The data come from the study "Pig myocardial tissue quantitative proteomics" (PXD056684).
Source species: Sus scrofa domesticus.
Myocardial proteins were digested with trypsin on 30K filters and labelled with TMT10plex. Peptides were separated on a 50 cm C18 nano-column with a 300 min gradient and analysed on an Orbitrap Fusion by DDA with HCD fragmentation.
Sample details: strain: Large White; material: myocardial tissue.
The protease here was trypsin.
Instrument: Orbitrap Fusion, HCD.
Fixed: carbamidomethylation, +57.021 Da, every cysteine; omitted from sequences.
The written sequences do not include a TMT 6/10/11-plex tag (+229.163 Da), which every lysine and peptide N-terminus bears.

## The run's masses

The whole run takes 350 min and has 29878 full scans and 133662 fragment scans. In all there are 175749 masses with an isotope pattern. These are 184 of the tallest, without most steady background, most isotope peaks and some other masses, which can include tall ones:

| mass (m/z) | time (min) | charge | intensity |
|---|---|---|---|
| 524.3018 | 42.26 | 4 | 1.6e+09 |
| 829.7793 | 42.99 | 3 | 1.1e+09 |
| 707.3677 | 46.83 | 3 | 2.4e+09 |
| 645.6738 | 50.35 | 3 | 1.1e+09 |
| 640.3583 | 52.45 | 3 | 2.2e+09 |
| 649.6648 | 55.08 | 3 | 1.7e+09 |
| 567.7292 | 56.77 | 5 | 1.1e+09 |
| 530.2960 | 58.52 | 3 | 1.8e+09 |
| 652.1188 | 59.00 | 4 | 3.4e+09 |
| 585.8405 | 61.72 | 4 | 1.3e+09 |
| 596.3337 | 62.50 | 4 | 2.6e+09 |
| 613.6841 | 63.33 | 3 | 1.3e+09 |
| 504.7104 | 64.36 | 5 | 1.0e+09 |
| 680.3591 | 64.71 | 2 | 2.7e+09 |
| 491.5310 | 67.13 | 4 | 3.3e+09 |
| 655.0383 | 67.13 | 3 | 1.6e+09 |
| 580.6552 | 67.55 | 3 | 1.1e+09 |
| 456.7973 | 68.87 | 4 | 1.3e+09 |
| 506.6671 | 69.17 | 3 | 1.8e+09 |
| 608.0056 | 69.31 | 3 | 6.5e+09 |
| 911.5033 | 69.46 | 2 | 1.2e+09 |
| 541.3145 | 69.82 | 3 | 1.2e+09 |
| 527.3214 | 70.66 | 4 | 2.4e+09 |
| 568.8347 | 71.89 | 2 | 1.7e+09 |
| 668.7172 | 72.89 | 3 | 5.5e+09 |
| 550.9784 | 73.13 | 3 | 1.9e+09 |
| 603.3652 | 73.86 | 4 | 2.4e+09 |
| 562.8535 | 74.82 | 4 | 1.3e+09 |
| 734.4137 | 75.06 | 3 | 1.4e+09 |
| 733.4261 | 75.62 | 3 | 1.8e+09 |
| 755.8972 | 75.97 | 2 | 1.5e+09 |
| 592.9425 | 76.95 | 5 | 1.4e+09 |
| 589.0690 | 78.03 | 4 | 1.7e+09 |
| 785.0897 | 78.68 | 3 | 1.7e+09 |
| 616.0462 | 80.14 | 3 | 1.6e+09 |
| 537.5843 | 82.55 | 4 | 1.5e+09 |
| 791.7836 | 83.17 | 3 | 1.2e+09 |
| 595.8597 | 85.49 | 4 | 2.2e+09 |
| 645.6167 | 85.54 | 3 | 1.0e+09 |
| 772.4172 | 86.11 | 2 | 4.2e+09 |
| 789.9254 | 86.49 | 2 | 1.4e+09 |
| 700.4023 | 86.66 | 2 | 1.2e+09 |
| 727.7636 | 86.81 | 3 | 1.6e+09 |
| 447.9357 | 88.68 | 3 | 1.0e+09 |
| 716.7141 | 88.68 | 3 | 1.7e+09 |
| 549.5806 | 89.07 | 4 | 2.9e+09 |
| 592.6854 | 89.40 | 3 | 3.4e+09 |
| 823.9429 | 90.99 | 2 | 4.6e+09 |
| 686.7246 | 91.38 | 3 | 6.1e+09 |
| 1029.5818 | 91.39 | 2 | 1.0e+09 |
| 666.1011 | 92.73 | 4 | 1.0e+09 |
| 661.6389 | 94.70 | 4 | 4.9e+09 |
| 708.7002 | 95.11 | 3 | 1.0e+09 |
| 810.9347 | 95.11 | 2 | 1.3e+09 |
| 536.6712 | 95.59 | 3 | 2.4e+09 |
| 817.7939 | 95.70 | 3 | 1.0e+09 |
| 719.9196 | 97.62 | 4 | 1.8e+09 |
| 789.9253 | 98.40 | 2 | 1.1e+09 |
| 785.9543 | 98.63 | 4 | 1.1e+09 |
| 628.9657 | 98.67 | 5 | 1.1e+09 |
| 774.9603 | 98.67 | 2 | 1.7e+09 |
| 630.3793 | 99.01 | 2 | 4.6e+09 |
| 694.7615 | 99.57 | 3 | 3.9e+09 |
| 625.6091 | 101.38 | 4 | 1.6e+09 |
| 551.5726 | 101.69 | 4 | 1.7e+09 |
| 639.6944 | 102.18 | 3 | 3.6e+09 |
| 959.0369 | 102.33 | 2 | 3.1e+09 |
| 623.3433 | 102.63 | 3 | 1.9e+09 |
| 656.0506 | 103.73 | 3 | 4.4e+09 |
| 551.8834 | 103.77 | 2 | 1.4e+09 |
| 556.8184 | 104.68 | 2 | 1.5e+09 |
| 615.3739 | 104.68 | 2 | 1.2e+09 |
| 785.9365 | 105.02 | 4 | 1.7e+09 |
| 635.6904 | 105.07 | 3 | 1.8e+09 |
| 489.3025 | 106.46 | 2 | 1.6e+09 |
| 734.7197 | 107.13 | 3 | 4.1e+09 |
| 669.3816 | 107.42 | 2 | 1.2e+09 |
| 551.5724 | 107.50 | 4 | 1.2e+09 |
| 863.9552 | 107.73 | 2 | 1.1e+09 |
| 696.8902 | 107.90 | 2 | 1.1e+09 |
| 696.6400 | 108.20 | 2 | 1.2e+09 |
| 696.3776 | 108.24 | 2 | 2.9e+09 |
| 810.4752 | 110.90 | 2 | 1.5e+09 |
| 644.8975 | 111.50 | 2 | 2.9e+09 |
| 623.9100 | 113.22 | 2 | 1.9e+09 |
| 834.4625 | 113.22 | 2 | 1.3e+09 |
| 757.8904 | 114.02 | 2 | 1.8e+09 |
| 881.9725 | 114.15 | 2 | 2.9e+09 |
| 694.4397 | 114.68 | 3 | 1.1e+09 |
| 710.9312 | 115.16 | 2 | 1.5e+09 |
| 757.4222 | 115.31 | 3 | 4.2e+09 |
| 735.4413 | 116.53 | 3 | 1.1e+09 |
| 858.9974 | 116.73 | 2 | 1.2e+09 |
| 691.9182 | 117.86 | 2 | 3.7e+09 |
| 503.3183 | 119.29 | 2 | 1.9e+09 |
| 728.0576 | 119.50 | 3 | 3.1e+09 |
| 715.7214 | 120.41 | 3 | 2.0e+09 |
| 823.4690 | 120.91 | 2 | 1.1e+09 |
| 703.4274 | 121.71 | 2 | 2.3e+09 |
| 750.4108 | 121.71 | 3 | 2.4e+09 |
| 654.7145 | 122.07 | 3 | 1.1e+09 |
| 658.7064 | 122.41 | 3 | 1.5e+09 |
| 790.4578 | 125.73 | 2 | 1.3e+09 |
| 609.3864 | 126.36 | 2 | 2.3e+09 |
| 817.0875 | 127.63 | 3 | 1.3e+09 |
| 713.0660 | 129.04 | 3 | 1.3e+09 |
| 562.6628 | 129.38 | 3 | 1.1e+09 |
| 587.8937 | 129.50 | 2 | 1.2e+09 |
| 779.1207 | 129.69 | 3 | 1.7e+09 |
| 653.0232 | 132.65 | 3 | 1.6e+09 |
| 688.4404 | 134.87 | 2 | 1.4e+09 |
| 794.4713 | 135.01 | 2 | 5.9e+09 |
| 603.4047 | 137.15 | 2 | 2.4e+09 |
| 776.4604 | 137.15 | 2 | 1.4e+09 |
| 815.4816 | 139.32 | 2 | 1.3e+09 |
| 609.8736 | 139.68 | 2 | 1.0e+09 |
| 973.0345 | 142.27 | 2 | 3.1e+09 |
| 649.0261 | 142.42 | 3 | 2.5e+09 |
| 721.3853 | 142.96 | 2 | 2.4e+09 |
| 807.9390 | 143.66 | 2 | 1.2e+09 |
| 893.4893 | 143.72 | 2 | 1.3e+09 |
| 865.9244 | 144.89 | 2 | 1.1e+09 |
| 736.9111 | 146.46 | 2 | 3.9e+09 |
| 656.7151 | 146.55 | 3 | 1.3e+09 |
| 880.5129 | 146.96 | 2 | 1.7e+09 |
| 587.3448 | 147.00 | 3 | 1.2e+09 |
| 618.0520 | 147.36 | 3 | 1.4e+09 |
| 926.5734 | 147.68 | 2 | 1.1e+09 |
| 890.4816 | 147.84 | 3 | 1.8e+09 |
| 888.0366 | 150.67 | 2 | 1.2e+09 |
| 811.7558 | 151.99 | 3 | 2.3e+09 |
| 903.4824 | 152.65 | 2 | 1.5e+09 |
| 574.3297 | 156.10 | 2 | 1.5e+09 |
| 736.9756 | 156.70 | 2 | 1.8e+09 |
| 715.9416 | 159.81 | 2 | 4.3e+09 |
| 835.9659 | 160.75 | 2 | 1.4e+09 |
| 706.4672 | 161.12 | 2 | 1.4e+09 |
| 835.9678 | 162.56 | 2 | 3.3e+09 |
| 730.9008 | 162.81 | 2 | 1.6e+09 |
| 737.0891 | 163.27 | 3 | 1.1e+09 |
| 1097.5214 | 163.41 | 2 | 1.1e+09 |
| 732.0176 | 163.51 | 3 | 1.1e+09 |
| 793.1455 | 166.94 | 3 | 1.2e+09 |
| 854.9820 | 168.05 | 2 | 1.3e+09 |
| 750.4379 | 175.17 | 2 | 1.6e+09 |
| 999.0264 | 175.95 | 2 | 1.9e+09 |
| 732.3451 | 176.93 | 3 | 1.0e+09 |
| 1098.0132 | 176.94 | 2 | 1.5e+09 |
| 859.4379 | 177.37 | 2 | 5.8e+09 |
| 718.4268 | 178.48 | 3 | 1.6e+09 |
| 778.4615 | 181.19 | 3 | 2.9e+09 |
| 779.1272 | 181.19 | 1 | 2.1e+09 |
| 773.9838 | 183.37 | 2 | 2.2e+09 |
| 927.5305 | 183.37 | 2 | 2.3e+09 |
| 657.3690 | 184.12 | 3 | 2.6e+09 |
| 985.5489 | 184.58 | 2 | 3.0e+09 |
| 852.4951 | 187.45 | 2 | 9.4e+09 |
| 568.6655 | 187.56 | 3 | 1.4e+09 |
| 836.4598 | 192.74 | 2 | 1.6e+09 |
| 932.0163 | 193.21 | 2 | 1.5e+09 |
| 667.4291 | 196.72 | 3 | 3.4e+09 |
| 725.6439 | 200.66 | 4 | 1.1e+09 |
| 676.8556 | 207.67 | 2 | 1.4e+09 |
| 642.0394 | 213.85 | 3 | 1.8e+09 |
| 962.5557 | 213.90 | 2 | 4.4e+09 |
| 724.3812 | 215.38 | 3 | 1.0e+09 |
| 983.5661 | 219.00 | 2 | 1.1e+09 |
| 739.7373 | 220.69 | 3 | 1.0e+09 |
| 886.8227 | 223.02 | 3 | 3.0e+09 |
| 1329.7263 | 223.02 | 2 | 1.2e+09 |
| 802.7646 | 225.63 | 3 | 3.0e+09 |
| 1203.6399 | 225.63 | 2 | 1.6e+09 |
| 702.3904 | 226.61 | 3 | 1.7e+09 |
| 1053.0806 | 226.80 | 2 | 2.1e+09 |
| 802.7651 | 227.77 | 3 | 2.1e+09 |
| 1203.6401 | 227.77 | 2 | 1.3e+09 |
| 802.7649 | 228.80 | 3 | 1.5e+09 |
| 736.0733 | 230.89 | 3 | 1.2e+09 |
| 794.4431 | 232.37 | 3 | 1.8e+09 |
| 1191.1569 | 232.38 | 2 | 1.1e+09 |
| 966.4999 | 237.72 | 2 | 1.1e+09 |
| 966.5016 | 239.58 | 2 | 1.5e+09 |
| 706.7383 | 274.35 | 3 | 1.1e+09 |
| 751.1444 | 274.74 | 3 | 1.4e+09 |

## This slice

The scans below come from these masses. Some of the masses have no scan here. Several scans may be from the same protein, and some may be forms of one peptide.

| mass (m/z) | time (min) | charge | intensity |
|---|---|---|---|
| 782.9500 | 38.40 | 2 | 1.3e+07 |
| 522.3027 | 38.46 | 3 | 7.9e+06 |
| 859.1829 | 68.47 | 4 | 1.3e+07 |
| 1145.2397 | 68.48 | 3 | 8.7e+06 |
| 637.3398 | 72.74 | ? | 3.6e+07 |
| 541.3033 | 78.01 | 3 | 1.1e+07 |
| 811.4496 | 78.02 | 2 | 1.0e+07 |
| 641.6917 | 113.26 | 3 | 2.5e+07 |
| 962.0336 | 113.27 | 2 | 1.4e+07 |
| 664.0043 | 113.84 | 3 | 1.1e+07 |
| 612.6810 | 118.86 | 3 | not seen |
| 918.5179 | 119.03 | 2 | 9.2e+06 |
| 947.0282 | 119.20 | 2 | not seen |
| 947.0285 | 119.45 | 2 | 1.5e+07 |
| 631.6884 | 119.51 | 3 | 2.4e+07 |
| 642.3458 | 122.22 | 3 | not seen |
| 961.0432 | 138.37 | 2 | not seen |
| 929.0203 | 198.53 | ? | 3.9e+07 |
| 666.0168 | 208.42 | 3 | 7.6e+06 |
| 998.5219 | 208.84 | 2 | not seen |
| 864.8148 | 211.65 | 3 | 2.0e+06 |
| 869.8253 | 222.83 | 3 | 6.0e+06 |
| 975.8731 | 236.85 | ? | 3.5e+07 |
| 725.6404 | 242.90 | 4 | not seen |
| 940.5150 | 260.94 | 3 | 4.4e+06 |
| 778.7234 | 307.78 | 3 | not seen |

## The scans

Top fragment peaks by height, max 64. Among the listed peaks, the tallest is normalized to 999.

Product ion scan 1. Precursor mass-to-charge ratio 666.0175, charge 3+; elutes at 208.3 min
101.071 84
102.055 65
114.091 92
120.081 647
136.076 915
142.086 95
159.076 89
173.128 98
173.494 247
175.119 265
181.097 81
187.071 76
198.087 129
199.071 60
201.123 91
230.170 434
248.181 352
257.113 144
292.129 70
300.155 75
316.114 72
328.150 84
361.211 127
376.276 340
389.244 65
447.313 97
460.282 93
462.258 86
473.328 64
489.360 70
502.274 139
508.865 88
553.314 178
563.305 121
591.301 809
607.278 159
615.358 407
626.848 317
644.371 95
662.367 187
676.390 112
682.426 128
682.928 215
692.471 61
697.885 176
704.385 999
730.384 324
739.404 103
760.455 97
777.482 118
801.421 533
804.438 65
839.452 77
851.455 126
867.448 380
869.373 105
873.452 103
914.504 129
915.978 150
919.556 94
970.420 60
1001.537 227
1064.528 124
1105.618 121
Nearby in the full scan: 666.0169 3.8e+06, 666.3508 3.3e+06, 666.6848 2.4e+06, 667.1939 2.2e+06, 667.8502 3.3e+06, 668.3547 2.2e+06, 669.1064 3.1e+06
Best match: MTELYQSLADLNNVR, 99%
From: Dystrophin (DMD, Q5GN48)
Fragment annotation: y1 = 175.119, y4 = 502.274, y5 = 615.358, y6 = 730.384, y7 = 801.421, y8 = 914.504, y9 = 1001.537, b1 = 361.211, b2 = 462.258, b3 = 591.301, b4 = 704.385, b5 = 867.448, b7-H2O = 1064.528, a3 = 563.305, a4 = 676.390, a5 = 839.452, int(AD-CO) = 159.076, int(SL-CO) = 173.128, int(AD) = 187.071, int(SL) = 201.123, int(YQ) = 292.129, int(LAD) = 300.155, imm Q = 101.071, imm E = 102.055, imm Y = 136.076, tag ion = 230.170

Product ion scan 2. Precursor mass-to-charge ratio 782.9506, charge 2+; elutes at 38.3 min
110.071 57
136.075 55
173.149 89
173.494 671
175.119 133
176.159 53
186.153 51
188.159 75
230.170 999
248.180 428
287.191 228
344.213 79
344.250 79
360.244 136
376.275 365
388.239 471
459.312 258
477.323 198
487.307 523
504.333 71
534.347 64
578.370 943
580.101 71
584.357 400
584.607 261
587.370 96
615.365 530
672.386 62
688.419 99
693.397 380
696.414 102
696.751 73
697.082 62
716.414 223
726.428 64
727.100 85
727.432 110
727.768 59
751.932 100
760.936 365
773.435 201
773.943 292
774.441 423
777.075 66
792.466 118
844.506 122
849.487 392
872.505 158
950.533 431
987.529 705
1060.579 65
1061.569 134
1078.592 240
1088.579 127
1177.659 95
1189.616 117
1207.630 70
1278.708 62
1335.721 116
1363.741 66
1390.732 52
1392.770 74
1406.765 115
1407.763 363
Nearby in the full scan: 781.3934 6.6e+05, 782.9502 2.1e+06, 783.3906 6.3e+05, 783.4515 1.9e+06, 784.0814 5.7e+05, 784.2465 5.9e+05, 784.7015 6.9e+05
Best match: GTVQTGVDTTK, 99%
From: Perilipin-4 (A0A8D1S0Y1)
Fragment annotation: y1 = 376.275, y2 = 477.323, y3 = 578.370, y4 = 693.397, y5 = 792.466, y6 = 849.487, y7 = 950.533, y8 = 1078.592, y9 = 1177.659, y10 = 1278.708, b1 = 287.191, b2 = 388.239, b3 = 487.307, b4 = 615.365, b5 = 716.414, b6 = 773.435, b7 = 872.505, b8 = 987.529, b9 = 1088.579, b10 = 1189.616, y8-H2O = 1060.579, y8-NH3 = 1061.569, a2 = 360.244, a3 = 459.312, a4 = 587.370, a5 = 688.419, a7 = 844.506, p-H2O(2+) = 773.943, p-NH3(2+) = 774.441, tag ion = 230.170

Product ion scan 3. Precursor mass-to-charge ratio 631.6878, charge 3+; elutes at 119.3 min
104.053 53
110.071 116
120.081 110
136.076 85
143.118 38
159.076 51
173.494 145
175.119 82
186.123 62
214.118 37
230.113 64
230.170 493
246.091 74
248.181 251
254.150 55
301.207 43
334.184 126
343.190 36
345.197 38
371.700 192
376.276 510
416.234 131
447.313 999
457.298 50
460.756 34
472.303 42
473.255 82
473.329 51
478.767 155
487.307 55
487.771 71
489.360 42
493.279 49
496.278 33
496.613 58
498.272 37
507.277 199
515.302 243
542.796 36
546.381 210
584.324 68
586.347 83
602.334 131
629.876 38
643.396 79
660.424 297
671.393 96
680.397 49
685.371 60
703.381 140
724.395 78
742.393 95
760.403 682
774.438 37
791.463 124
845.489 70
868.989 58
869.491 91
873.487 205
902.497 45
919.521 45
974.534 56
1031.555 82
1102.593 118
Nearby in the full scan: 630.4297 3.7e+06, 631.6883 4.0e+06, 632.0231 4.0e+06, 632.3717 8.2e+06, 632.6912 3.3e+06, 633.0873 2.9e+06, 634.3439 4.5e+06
Best match: DAVSTGLTGAMNVAK, 90%
From: Perilipin-4 (A0A8D1S0Y1)
Fragment annotation: y1 = 376.276, y2 = 447.313, y3 = 546.381, y4 = 660.424, y5 = 791.463, y7 = 919.521, y13(3+) = 493.279, b1 = 345.197, b2 = 416.234, b3 = 515.302, b4 = 602.334, b5 = 703.381, b6 = 760.403, b7 = 873.487, b8 = 974.534, b9 = 1031.555, b10 = 1102.593, y4-NH3 = 643.396, y5-NH3 = 774.438, y7-NH3 = 902.497, b4-H2O = 584.324, b5-H2O = 685.371, b6-H2O = 742.393, a3 = 487.307, a7 = 845.489, int(TG) = 159.076, int(NV-CO) = 186.123, int(NV) = 214.118, int(TGA) = 230.113, int(MN) = 246.091, imm M = 104.053, tag ion = 230.170

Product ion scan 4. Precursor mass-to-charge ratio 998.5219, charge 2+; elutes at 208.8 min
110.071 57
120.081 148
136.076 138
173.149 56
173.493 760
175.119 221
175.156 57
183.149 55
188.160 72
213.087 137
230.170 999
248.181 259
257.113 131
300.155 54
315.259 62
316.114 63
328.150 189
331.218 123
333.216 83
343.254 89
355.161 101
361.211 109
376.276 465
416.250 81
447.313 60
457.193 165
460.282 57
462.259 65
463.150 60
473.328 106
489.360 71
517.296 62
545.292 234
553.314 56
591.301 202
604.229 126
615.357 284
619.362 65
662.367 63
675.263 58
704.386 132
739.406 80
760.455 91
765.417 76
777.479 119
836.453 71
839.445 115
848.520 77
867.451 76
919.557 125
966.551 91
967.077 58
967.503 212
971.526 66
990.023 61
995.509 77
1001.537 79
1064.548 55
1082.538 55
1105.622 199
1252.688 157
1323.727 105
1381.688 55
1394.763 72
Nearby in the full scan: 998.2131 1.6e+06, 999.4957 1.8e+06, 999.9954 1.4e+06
The same neutral mass as scan 1, at another charge. The peaks in common include scan 1's b1, b2, b3, b4, b5, y1, y5 and y9.
Best match: MTELYQSLADLNNVR, 99%
From: Dystrophin (DMD, Q5GN48)
Fragment annotation: y1 = 175.119, y5 = 615.357, y9 = 1001.537, b1 = 361.211, b2 = 462.259, b3 = 591.301, b4 = 704.386, b5 = 867.451, b6 = 995.509, b7 = 1082.538, b10 = 1381.688, a1 = 333.216, imm Y = 136.076, tag ion = 230.170

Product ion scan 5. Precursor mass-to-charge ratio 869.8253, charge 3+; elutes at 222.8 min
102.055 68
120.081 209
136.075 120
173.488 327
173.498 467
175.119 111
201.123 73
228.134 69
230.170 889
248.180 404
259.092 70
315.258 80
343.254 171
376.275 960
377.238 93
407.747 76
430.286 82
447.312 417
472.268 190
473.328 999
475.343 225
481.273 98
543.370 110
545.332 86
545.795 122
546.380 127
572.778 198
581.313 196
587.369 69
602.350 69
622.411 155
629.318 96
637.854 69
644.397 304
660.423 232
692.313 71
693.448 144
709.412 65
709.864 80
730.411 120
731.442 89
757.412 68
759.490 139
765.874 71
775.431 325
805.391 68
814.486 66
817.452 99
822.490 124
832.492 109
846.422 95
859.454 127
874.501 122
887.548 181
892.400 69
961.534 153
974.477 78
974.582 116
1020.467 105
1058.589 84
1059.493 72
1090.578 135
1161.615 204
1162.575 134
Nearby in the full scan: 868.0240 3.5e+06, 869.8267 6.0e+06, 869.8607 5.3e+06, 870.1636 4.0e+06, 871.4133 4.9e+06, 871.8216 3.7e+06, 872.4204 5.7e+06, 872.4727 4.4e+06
Best match: TVLTSTEEALSTGLSGAVNVAK with an M+1 precursor, 99%
From: Perilipin-4 (A0A8D1S0Y1)
Fragment annotation: y1 = 376.275, y2 = 447.312, y3 = 546.380, y4 = 660.423, y5 = 759.490, y7 = 887.548, y8 = 974.582, b2 = 430.286, b3 = 543.370, b5 = 731.442, b6 = 832.492, b7 = 961.534, b8 = 1090.578, b9 = 1161.615, b6-H2O = 814.486, int(GAV) = 228.134, imm E = 102.055, tag ion = 230.170

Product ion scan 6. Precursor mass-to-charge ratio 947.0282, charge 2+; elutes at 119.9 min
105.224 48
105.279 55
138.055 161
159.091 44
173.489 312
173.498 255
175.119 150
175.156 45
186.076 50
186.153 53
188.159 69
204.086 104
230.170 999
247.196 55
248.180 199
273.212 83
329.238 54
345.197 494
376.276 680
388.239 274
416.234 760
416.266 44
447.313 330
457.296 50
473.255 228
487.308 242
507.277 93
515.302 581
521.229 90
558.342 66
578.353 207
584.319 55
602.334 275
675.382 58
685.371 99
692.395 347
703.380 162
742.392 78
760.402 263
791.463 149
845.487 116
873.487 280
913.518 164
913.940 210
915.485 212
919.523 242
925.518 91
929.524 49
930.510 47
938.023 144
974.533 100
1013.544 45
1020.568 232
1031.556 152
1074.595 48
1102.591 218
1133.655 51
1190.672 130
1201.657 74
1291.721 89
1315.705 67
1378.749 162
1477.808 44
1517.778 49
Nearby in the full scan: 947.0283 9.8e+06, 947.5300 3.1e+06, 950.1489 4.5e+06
Best match: DAVSTGLTGAVNMAK, 99%
From: Perilipin-4 (A0A8D1S0Y1)
Fragment annotation: y1 = 376.276, y2 = 447.313, y3 = 578.353, y4 = 692.395, y5 = 791.463, y7 = 919.523, y8 = 1020.568, y9 = 1133.655, y10 = 1190.672, y11 = 1291.721, y12 = 1378.749, b1 = 345.197, b2 = 416.234, b3 = 515.302, b4 = 602.334, b5 = 703.380, b6 = 760.402, b7 = 873.487, b8 = 974.533, b9 = 1031.556, b10 = 1102.591, b11 = 1201.657, b12 = 1315.705, b14 = 1517.778, b4-H2O = 584.319, b5-H2O = 685.371, b6-H2O = 742.392, b9-H2O = 1013.544, a2 = 388.239, a3 = 487.308, a5 = 675.382, a7 = 845.487, a10 = 1074.595, p-H2O(2+) = 938.023, tag ion = 230.170

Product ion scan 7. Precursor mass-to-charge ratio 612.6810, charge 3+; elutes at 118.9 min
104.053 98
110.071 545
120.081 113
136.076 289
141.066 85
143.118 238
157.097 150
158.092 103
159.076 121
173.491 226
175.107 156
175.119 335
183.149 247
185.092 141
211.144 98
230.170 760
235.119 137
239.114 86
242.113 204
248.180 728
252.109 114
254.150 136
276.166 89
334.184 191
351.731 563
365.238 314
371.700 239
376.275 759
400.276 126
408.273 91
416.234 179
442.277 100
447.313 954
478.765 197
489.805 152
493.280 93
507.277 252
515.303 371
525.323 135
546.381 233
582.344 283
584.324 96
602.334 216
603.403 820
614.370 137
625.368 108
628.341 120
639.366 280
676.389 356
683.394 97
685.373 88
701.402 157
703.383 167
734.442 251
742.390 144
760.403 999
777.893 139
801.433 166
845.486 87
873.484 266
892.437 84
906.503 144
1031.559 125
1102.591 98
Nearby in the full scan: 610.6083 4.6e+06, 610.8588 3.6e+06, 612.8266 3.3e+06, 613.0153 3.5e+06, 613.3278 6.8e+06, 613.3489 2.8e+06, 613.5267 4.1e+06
Best match: DAVSTGLTGAMGVAK, 99%
From: Perilipin-4 (A0A8D1S0Y1)
Fragment annotation: y1 = 376.275, y2 = 447.313, y3 = 546.381, y4 = 603.403, y5 = 734.442, b2 = 416.234, b3 = 515.303, b4 = 602.334, b5 = 703.383, b6 = 760.403, b7 = 873.484, b9 = 1031.559, b10 = 1102.591, b4-H2O = 584.324, b5-H2O = 685.373, b6-H2O = 742.390, imm M = 104.053, tag ion = 230.170

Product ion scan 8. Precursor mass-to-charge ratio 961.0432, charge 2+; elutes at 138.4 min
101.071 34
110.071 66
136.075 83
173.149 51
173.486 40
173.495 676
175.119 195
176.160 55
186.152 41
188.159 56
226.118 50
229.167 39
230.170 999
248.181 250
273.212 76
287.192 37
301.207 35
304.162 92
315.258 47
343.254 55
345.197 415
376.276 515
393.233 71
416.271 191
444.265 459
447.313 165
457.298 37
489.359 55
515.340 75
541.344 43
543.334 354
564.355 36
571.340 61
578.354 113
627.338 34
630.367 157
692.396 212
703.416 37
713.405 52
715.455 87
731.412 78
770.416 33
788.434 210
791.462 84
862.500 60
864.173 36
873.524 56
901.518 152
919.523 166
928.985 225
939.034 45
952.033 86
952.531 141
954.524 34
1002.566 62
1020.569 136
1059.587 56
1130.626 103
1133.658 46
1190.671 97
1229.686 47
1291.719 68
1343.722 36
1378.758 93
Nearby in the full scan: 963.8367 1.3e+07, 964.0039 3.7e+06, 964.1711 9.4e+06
Best match: DVVSTGLTGAVNMAK, 99%
From: Perilipin-4 (A0A8D1S0Y1)
Fragment annotation: y1 = 376.276, y2 = 447.313, y3 = 578.354, y4 = 692.396, y5 = 791.462, y6 = 862.500, y7 = 919.523, y8 = 1020.569, y9 = 1133.658, y10 = 1190.671, y11 = 1291.719, y12 = 1378.758, b1 = 345.197, b2 = 444.265, b3 = 543.334, b4 = 630.367, b5 = 731.412, b6 = 788.434, b7 = 901.518, b8 = 1002.566, b9 = 1059.587, b10 = 1130.626, b11 = 1229.686, b5-H2O = 713.405, a2 = 416.271, a3 = 515.340, a5 = 703.416, a7 = 873.524, p-H2O(2+) = 952.033, p-NH3(2+) = 952.531, tag ion = 230.170

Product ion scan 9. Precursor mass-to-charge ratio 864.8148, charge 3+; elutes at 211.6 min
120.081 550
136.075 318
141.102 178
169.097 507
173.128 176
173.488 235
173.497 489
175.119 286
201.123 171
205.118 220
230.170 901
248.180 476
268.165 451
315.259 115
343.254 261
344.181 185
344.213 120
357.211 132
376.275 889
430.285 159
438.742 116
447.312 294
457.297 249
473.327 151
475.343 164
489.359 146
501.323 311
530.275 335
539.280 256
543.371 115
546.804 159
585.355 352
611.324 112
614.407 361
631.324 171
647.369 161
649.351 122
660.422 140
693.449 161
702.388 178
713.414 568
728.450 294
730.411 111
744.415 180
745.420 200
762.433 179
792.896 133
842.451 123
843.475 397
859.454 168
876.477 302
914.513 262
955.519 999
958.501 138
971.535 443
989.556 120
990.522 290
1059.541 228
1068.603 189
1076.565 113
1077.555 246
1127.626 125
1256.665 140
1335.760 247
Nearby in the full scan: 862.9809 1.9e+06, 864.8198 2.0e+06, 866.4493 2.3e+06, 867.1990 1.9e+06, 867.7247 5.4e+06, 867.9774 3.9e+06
Best match: ISAINDAGVGEPAVIPNVEIVER with an M+1 precursor, 90%
From: Titin (A0A8D1CN76)
Fragment annotation: y1 = 175.119, y8 = 955.519, y9 = 1068.603, y12 = 1335.760, b1 = 343.254, b2 = 430.285, b3 = 501.323, b4 = 614.407, b5 = 728.450, b6 = 843.475, b7 = 914.513, b8 = 971.535, b10 = 1127.626, b11 = 1256.665, a1 = 315.259, a3 = 473.327, int(PAV) = 268.165, tag ion = 230.170
Probably co-isolated: NIQQYNSFVSLSV/2 at m/z 864.46, with y2 = 205.118, b2 = 457.297, b3 = 585.355, b4 = 713.414, b5 = 876.477, b6 = 990.522, b7 = 1077.555

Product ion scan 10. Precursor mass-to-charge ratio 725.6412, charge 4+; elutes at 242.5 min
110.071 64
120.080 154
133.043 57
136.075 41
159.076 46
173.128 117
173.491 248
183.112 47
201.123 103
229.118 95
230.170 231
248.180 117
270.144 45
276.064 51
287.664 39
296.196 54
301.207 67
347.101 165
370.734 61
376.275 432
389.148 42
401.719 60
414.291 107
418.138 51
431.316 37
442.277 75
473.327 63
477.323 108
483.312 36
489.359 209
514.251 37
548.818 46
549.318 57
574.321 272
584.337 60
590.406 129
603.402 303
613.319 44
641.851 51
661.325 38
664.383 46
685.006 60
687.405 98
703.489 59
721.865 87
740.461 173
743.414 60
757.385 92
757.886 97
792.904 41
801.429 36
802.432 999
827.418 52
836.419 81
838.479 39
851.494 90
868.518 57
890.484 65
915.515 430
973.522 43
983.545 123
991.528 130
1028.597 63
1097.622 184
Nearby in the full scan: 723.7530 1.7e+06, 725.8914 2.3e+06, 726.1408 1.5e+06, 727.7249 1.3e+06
Best match: ALCLDLLSLSAACDALDQHNLK, 99%
From: Dystrophin (DMD, Q5GN48)
Fragment annotation: y1 = 376.275, y2 = 489.359, y3 = 603.402, y4 = 740.461, y4(2+) = 370.734, y5 = 868.518, y6 = 983.545, y7(2+) = 548.818, y8(2+) = 584.337, y9(2+) = 641.851, y10(2+) = 721.865, y11(2+) = 757.385, y12(2+) = 792.904, y13(2+) = 836.419, b1 = 301.207, b2 = 414.291, b3 = 574.321, b4 = 687.405, b5 = 802.432, b6 = 915.515, b7 = 1028.597, y5-NH3 = 851.494, y13-H2O(2+) = 827.418, b8-H2O = 1097.622, int(SA) = 159.076, int(LS-CO) = 173.128, int(LS-H2O) = 183.112, int(LS) = 201.123, int(LD) = 229.118, int(CD) = 276.064, int(ACD) = 347.101, int(CLD) = 389.148, int(AACD) = 418.138, imm H = 110.071, imm C(cam) = 133.043, tag ion = 230.170, y7(2+) isotope = 549.318, y11(2+) isotope = 757.886

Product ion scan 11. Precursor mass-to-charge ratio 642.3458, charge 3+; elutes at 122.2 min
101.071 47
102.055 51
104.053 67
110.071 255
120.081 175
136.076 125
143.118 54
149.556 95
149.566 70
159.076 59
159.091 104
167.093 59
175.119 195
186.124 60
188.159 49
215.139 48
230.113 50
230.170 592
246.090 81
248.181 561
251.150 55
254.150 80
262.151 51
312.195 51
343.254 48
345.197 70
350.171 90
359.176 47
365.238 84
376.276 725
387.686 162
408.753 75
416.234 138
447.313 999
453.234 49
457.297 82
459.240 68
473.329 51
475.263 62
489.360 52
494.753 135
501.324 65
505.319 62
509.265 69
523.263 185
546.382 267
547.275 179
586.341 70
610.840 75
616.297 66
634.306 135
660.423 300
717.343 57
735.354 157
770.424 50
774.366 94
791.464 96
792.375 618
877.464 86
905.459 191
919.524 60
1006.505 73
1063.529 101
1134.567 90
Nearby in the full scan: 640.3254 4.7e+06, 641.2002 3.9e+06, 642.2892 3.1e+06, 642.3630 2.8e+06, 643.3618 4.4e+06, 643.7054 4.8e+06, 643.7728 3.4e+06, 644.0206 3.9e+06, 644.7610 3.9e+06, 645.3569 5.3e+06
Best match: DAMSTGLTGAMNVAK, 99%
From: Perilipin-4 (A0A8D1S0Y1)
Fragment annotation: y1 = 376.276, y2 = 447.313, y3 = 546.382, y4 = 660.423, y5 = 791.464, y7 = 919.524, b1 = 345.197, b2 = 416.234, b3 = 547.275, b4 = 634.306, b5 = 735.354, b6 = 792.375, b7 = 905.459, b8 = 1006.505, b9 = 1063.529, b10 = 1134.567, b4-H2O = 616.297, b5-H2O = 717.343, b6-H2O = 774.366, a7 = 877.464, int(TG) = 159.076, int(LT) = 215.139, int(TGA) = 230.113, int(MN) = 246.090, imm M = 104.053, tag ion = 230.170

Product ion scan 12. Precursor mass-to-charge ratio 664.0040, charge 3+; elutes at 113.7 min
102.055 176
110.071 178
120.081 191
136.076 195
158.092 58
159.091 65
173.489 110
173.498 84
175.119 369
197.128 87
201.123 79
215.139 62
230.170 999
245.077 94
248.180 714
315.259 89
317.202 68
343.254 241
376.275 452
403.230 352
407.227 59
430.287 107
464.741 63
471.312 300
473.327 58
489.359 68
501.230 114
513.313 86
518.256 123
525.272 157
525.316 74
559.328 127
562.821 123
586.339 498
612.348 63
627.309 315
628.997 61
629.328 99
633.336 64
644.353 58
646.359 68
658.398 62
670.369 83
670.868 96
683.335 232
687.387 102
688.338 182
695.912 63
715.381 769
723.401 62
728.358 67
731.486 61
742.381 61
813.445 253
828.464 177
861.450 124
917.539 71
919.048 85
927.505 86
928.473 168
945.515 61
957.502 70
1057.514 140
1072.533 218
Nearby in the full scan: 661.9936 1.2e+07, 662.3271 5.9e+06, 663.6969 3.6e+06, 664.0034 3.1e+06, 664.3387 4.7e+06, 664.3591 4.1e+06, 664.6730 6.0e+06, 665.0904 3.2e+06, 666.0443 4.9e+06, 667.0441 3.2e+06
Best match: none found

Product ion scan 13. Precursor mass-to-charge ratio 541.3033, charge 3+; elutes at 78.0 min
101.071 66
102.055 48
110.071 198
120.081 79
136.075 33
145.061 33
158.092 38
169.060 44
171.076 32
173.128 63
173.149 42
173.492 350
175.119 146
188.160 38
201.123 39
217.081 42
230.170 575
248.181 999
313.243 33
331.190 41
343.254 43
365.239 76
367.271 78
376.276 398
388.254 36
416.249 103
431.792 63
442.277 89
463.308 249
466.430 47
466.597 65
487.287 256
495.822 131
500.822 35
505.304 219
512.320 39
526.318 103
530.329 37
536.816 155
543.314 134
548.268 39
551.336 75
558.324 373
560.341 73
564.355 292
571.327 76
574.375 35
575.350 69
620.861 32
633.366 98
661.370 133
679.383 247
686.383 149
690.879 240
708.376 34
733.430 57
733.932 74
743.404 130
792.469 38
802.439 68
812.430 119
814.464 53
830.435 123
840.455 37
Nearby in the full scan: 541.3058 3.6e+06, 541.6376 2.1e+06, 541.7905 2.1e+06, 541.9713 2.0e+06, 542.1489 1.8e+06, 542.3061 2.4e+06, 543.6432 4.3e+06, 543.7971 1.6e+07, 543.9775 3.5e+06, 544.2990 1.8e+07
Best match: WAAQGSLDTSK, 99%
From: Perilipin-4 (A0A8D1S0Y1)
Fragment annotation: y1 = 376.276, y2 = 463.308, y3 = 564.355, y4 = 679.383, y5 = 792.469, b1 = 416.249, b2 = 487.287, b3 = 558.324, b4 = 686.383, b5 = 743.404, b6 = 830.435, y4-H2O = 661.370, y4-H2O(2+) = 331.190, b6-H2O = 812.430, a1 = 388.254, a3 = 530.329, a6 = 802.439, imm Q = 101.071, tag ion = 230.170

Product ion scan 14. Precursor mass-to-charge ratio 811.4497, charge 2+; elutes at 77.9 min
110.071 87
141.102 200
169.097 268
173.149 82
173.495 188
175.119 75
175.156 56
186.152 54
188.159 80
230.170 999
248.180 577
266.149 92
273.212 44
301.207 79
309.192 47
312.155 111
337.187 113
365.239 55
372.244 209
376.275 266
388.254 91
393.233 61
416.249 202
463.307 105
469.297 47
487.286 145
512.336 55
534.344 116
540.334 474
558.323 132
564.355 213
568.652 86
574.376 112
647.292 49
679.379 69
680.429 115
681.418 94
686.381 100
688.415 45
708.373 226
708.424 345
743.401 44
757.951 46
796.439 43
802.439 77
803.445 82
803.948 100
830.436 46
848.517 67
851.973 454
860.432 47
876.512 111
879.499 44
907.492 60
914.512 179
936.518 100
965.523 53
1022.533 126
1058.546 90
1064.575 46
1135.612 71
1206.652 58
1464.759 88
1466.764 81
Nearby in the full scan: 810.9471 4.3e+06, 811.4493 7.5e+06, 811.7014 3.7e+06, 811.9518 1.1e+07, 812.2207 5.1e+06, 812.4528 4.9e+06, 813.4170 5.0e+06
Same neutral mass as scan 13, in a different charge state and at about the same time. Shared peaks include that scan's b3, b4, b5, b6, y1, y2, y3 and y4.
Best match: WAAQGSLDTSK, 99%
From: Perilipin-4 (A0A8D1S0Y1)
Fragment annotation: y1 = 376.275, y2 = 463.307, y3 = 564.355, y4 = 679.379, y6 = 879.499, y7 = 936.518, y8 = 1064.575, y9 = 1135.612, y10 = 1206.652, b1 = 416.249, b2 = 487.286, b3 = 558.323, b4 = 686.381, b5 = 743.401, b6 = 830.436, b8 = 1058.546, a1 = 388.254, p-H2O(2+) = 802.439, tag ion = 230.170

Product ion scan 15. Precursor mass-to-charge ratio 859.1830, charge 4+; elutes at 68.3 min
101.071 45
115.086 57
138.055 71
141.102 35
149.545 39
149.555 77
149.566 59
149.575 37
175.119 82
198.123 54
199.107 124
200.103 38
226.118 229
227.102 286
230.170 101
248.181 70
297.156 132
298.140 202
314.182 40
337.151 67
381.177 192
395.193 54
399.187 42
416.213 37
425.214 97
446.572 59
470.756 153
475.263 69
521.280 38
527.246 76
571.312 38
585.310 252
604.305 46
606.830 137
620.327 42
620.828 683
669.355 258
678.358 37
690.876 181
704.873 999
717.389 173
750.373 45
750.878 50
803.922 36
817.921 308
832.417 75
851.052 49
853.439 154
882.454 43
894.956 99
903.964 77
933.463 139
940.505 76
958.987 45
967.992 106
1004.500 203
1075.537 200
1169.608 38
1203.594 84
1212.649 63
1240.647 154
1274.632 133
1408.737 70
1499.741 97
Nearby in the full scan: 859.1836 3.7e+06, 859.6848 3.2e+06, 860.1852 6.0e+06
Best match: EARPAADTAGAPAPEATQPQAQAATDLEQTAR, 99%
From: Perilipin-4 (A0A8D1S0Y1)
Fragment annotation: y1 = 175.119, y4 = 475.263, y5 = 604.305, y6 = 717.389, y7 = 832.417, y8 = 933.463, y9 = 1004.500, y10 = 1075.537, y11 = 1203.594, y12 = 1274.632, y14 = 1499.741, y14(2+) = 750.373, b7 = 940.505, b7(2+) = 470.756, b8(2+) = 521.280, b10 = 1169.608, b10(2+) = 585.310, b11 = 1240.647, b11(2+) = 620.828, b12(2+) = 669.355, b13 = 1408.737, b13(2+) = 704.873, b15(2+) = 817.921, b16(2+) = 853.439, b17(2+) = 903.964, b18(2+) = 967.992, b17-H2O(2+) = 894.956, b18-H2O(2+) = 958.987, a11 = 1212.649, int(QP-CO) = 198.123, int(PE-CO) = 199.107, int(QA) = 200.103, int(QP) = 226.118, int(PE) = 227.102, int(PQA) = 297.156, int(APE) = 298.140, int(PAPE) = 395.193, int(PEAT) = 399.187, int(QPQA) = 425.214, int(PEATQ) = 527.246, imm Q = 101.071, tag ion = 230.170, y14(2+) isotope = 750.878

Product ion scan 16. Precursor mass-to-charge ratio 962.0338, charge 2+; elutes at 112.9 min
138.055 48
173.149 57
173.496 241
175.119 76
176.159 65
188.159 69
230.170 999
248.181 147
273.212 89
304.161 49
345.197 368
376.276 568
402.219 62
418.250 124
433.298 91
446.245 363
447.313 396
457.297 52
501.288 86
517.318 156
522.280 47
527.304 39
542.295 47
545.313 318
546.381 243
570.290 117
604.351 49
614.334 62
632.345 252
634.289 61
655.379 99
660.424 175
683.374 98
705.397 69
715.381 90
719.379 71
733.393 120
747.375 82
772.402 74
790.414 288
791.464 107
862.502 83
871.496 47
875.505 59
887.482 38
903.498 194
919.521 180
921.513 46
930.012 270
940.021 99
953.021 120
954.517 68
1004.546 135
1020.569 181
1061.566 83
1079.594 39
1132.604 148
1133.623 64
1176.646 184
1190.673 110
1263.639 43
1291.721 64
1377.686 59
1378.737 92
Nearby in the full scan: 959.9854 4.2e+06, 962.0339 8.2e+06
Best match: DTVSTGLTGAMNVAK, 99%
From: Perilipin-4 (A0A8D1S0Y1)
Fragment annotation: y1 = 376.276, y2 = 447.313, y3 = 546.381, y4 = 660.424, y5 = 791.464, y6 = 862.502, y7 = 919.521, y8 = 1020.569, y10 = 1190.673, y11 = 1291.721, b1 = 345.197, b2 = 446.245, b3 = 545.313, b4 = 632.345, b5 = 733.393, b6 = 790.414, b7 = 903.498, b8 = 1004.546, b9 = 1061.566, b10 = 1132.604, b11 = 1263.639, b12 = 1377.686, b3-H2O = 527.304, b4-H2O = 614.334, b5-H2O = 715.381, b6-H2O = 772.402, a2 = 418.250, a3 = 517.318, a4 = 604.351, a5 = 705.397, a7 = 875.505, p-H2O(2+) = 953.021, tag ion = 230.170

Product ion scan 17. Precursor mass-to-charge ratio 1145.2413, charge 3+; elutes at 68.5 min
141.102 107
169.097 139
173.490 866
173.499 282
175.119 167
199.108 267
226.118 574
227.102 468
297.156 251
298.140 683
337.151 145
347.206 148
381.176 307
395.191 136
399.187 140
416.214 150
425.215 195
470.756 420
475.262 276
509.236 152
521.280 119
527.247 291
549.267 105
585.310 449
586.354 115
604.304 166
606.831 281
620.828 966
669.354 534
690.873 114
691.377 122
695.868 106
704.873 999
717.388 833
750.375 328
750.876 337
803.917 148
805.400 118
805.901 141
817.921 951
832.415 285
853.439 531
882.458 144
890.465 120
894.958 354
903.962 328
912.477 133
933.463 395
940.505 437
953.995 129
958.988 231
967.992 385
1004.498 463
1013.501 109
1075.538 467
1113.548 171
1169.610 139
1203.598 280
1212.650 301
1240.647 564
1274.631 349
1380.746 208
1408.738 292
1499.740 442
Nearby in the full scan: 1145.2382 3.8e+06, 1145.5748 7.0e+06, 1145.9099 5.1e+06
Same neutral mass as scan 15, in a different charge state and at about the same time. Shared peaks include scan 15's y7, y8, y9, y10, y11, y12, y14 and y14(2+).
Best match: EARPAADTAGAPAPEATQPQAQAATDLEQTAR, 99%
From: Perilipin-4 (A0A8D1S0Y1)
Fragment annotation: y1 = 175.119, y3 = 347.206, y4 = 475.262, y5 = 604.304, y6 = 717.388, y7 = 832.415, y8 = 933.463, y9 = 1004.498, y10 = 1075.538, y11 = 1203.598, y12 = 1274.631, y14 = 1499.740, y14(2+) = 750.375, y19(2+) = 1013.501, b3 = 586.354, b7 = 940.505, b7(2+) = 470.756, b8(2+) = 521.280, b10 = 1169.610, b10(2+) = 585.310, b11 = 1240.647, b11(2+) = 620.828, b12(2+) = 669.354, b13 = 1408.738, b13(2+) = 704.873, b15(2+) = 817.921, b16(2+) = 853.439, b17(2+) = 903.962, b18(2+) = 967.992, y15-H2O(2+) = 805.400, b13-H2O(2+) = 695.868, b17-H2O(2+) = 894.958, b18-H2O(2+) = 958.988, a11 = 1212.650, a13 = 1380.746, int(PA-CO) = 141.102, int(PA) = 169.097, int(PE-CO) = 199.108, int(QP) = 226.118, int(PE) = 227.102, int(PQA) = 297.156, int(APE) = 298.140, int(PAPE) = 395.191, int(PEAT) = 399.187, int(QPQA) = 425.215, int(PEATQ) = 527.247, y14(2+) isotope = 750.876, y15-H2O(2+) isotope = 805.901

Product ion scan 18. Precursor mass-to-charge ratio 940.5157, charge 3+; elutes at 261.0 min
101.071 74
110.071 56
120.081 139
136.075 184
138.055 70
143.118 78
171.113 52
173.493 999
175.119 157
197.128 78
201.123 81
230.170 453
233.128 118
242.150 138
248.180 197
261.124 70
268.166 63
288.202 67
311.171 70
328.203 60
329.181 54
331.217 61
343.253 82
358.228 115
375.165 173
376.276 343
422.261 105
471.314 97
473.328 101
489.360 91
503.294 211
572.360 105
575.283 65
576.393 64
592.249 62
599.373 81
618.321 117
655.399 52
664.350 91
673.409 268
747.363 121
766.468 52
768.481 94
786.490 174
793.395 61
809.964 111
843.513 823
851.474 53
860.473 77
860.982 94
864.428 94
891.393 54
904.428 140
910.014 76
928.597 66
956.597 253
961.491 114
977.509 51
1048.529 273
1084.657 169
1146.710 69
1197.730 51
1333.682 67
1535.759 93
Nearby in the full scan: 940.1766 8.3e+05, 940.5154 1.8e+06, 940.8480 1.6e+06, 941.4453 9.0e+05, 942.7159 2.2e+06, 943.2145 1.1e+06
Best match: QLTTLGIQLSPYNLSTLEDLNTR, 99%
From: Dystrophin (DMD, Q5GN48)
Fragment annotation: y1 = 175.119, y4 = 503.294, y5 = 618.321, y6 = 747.363, y8 = 961.491, y9 = 1048.529, y13 = 1535.759, b1 = 358.228, b2 = 471.314, b3 = 572.360, b4 = 673.409, b5 = 786.490, b6 = 843.513, b7 = 956.597, b8 = 1084.657, b9 = 1197.730, b4-H2O = 655.399, b5-H2O = 768.481, a7 = 928.597, int(QLS-H2O) = 311.171, int(QLS) = 329.181, int(PYN) = 375.165, int(PYNLS) = 575.283, imm Q = 101.071, imm Y = 136.075, tag ion = 230.170

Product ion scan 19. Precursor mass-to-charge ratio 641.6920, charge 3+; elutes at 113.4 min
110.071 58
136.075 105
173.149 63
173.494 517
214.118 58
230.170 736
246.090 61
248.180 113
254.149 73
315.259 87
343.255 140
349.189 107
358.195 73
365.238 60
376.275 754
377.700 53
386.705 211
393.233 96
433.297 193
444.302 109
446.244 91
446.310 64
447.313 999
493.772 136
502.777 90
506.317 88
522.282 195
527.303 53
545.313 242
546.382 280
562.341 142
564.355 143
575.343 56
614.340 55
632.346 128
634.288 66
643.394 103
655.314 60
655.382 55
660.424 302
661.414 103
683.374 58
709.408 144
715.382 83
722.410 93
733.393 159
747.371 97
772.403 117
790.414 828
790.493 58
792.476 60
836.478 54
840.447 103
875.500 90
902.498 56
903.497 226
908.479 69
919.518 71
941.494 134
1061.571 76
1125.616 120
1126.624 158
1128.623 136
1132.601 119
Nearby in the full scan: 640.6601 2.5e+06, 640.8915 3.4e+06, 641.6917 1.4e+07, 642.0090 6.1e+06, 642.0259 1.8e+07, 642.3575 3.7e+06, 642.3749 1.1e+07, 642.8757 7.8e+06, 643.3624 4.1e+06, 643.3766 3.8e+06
The same neutral mass as scan 16, in a different charge state and at about the same time. Recurring here: that scan's b7, b9, b10, y1, y2, y3, y4 and y7.
Best match: DTVSTGLTGAMNVAK, 99%
From: Perilipin-4 (A0A8D1S0Y1)
Fragment annotation: y1 = 376.275, y2 = 447.313, y3 = 546.382, y4 = 660.424, y7 = 919.518, b2 = 446.244, b3 = 545.313, b4 = 632.346, b5 = 733.393, b6 = 790.414, b7 = 903.497, b9 = 1061.571, b10 = 1132.601, y4-NH3 = 643.394, y7-NH3 = 902.498, b3-H2O = 527.303, b4-H2O = 614.340, b5-H2O = 715.382, b6-H2O = 772.403, a7 = 875.500, int(NV) = 214.118, int(MN) = 246.090, tag ion = 230.170

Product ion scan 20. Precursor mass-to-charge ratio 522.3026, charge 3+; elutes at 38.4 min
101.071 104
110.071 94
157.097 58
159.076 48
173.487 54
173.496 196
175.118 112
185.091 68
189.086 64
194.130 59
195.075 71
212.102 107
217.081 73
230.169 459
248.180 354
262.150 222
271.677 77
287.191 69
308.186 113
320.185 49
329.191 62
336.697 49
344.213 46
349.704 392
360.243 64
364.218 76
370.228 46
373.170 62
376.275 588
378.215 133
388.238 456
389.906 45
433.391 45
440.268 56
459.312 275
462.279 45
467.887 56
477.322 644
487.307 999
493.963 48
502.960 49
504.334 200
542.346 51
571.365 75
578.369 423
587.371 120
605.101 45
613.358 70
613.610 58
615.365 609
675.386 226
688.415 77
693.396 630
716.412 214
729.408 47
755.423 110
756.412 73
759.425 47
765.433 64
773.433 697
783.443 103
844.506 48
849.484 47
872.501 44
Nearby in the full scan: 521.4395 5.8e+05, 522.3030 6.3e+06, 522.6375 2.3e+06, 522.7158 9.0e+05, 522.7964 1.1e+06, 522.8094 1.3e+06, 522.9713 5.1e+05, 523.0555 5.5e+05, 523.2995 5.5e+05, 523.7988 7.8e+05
Same neutral mass as scan 2, in a different charge state and at about the same time. Recurring here: that scan's b5, b6, b7, y1, y2, y3, y4 and y6.
Best match: GTVQTGVDTTK, 99%
From: Perilipin-4 (A0A8D1S0Y1)
Fragment annotation: y1 = 376.275, y2 = 477.322, y3 = 578.369, y4 = 693.396, y6 = 849.484, b1 = 287.191, b2 = 388.238, b3 = 487.307, b4 = 615.365, b5 = 716.412, b6 = 773.433, b7 = 872.501, y4-H2O = 675.386, b2-H2O = 370.228, b6-H2O = 755.423, b6-NH3 = 756.412, a2 = 360.243, a3 = 459.312, a4 = 587.371, a5 = 688.415, a7 = 844.506, int(GV) = 157.097, int(TG) = 159.076, int(DT-CO) = 189.086, int(DT) = 217.081, int(TGVD) = 373.170, imm Q = 101.071, tag ion = 230.169

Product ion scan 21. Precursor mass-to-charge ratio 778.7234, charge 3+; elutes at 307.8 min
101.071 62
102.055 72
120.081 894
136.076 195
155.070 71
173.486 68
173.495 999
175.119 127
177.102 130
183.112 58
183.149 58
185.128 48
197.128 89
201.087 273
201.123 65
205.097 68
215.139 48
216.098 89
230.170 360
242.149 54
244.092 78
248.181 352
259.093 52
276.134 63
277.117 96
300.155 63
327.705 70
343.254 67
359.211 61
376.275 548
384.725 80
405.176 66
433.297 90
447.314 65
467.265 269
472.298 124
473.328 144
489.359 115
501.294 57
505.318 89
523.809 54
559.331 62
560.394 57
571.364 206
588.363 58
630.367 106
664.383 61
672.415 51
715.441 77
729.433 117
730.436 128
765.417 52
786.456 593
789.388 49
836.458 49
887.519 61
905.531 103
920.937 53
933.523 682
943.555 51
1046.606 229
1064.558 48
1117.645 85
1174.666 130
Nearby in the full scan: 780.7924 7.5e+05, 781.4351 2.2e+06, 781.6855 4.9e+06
Best match: no reliable match

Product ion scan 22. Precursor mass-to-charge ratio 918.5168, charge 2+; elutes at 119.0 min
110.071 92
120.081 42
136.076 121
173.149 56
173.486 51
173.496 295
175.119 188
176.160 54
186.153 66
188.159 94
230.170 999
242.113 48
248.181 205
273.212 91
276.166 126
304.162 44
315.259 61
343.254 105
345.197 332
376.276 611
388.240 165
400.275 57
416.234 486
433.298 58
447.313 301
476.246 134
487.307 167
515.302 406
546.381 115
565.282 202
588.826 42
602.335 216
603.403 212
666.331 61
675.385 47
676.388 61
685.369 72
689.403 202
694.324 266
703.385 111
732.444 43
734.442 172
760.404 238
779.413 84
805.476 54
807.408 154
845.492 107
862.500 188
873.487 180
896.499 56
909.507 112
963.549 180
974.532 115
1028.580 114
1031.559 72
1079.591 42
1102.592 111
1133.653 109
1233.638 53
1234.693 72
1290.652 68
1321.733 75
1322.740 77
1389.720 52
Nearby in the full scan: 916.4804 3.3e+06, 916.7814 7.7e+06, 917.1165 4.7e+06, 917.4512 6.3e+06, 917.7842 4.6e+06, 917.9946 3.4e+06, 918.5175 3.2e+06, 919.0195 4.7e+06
The same neutral mass as scan 7, in a different charge state and at about the same time. Shared peaks include scan 7's b7, b9, b10, y1, y2, y3, y4 and y5.
Best match: DAVSTGLTGAMGVAK, 99%
From: Perilipin-4 (A0A8D1S0Y1)
Fragment annotation: y1 = 376.276, y2 = 447.313, y3 = 546.381, y4 = 603.403, y5 = 734.442, y6 = 805.476, y7 = 862.500, y8 = 963.549, y10 = 1133.653, y11 = 1234.693, y12 = 1321.733, b1 = 345.197, b2 = 416.234, b3 = 515.302, b4 = 602.335, b5 = 703.385, b6 = 760.404, b7 = 873.487, b8 = 974.532, b9 = 1031.559, b10 = 1102.592, b11 = 1233.638, b12 = 1290.652, b13 = 1389.720, b5-H2O = 685.369, a2 = 388.240, a3 = 487.307, a5 = 675.385, a7 = 845.492, p-H2O(2+) = 909.507, tag ion = 230.170, y12 isotope = 1322.740
Probably co-isolated: GYDEIPLEPTDK/2 at m/z 917.99, with b3 = 565.282, y4 = 689.403, b4 = 694.324, b5 = 807.408, y7 = 1028.580

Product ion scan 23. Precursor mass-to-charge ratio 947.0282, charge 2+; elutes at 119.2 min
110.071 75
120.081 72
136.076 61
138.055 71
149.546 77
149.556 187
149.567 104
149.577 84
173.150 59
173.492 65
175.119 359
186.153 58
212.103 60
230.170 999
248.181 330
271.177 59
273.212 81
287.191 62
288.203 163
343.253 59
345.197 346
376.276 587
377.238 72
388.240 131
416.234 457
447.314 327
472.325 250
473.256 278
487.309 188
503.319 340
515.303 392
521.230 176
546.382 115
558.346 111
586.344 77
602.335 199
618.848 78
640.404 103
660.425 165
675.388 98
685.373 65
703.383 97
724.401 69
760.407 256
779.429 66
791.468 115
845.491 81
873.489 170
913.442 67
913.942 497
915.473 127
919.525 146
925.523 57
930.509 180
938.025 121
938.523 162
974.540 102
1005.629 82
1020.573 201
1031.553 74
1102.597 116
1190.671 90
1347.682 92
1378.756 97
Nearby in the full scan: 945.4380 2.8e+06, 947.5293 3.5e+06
Same neutral mass as scan 3, in a different charge state and at about the same time. Recurring here: scan 3's b9, b10, y1, y2, y3, y4, y5 and y7.
Best match: DAVSTGLTGAMNVAK, 99%
From: Perilipin-4 (A0A8D1S0Y1)
Fragment annotation: y1 = 376.276, y2 = 447.314, y3 = 546.382, y4 = 660.425, y5 = 791.468, y7 = 919.525, y8 = 1020.573, y10 = 1190.671, y12 = 1378.756, b1 = 345.197, b2 = 416.234, b3 = 515.303, b4 = 602.335, b5 = 703.383, b6 = 760.407, b7 = 873.489, b8 = 974.540, b9 = 1031.553, b10 = 1102.597, b12 = 1347.682, b5-H2O = 685.373, a2 = 388.240, a3 = 487.309, a5 = 675.388, a7 = 845.491, p-H2O(2+) = 938.025, p-NH3(2+) = 938.523, tag ion = 230.170

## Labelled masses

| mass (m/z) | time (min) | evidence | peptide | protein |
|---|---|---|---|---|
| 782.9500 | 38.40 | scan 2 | GTVQTGVDTTK | Perilipin-4 (A0A8D1S0Y1) |
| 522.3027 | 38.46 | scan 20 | GTVQTGVDTTK | Perilipin-4 (A0A8D1S0Y1) |
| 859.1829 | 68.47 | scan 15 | EARPAADTAGAPAPEATQPQAQAATDLEQTAR | Perilipin-4 (A0A8D1S0Y1) |
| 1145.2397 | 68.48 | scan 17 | EARPAADTAGAPAPEATQPQAQAATDLEQTAR | Perilipin-4 (A0A8D1S0Y1) |
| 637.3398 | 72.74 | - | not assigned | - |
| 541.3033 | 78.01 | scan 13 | WAAQGSLDTSK | Perilipin-4 (A0A8D1S0Y1) |
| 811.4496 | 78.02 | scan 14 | WAAQGSLDTSK | Perilipin-4 (A0A8D1S0Y1) |
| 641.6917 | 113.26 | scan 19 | DTVSTGLTGAMNVAK | Perilipin-4 (A0A8D1S0Y1) |
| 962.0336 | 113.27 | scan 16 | DTVSTGLTGAMNVAK | Perilipin-4 (A0A8D1S0Y1) |
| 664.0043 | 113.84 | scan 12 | not assigned | - |
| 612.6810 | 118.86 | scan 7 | DAVSTGLTGAMGVAK | Perilipin-4 (A0A8D1S0Y1) |
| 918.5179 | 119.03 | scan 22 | DAVSTGLTGAMGVAK | Perilipin-4 (A0A8D1S0Y1) |
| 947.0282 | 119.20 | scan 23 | DAVSTGLTGAMNVAK | Perilipin-4 (A0A8D1S0Y1) |
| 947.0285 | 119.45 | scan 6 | DAVSTGLTGAVNMAK | Perilipin-4 (A0A8D1S0Y1) |
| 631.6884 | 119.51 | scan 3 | DAVSTGLTGAMNVAK | Perilipin-4 (A0A8D1S0Y1) |
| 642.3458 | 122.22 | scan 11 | DAMSTGLTGAMNVAK | Perilipin-4 (A0A8D1S0Y1) |
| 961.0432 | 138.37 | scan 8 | DVVSTGLTGAVNMAK | Perilipin-4 (A0A8D1S0Y1) |
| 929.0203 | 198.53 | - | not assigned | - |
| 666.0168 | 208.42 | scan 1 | MTELYQSLADLNNVR | DMD |
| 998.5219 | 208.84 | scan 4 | MTELYQSLADLNNVR | DMD |
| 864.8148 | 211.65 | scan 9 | ISAINDAGVGEPAVIPNVEIVER with an M+1 precursor | Titin (A0A8D1CN76) |
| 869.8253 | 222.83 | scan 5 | TVLTSTEEALSTGLSGAVNVAK with an M+1 precursor | Perilipin-4 (A0A8D1S0Y1) |
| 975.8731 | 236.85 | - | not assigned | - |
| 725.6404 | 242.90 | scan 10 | ALCLDLLSLSAACDALDQHNLK | DMD |
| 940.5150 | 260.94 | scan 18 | QLTTLGIQLSPYNLSTLEDLNTR | DMD |
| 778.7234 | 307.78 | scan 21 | not assigned | - |

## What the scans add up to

- Scans 1, 4, 10 and 18: 3 peptides of Dystrophin (DMD, Q5GN48). These scans cover residues 2990-3012, 3077-3091 and 3107-3128 of its 3674 residues.
- Scans 2, 3, 5, 6, 7, 8, 11, 13, 14, 15, 16, 17, 19, 20, 22 and 23: 10 peptides of Perilipin-4 (A0A8D1S0Y1). These scans cover residues 45-76, 170-195, 236-250, 401-415, 467-481, 599-613, 863-877 and 1153-1185 of its 1536 residues.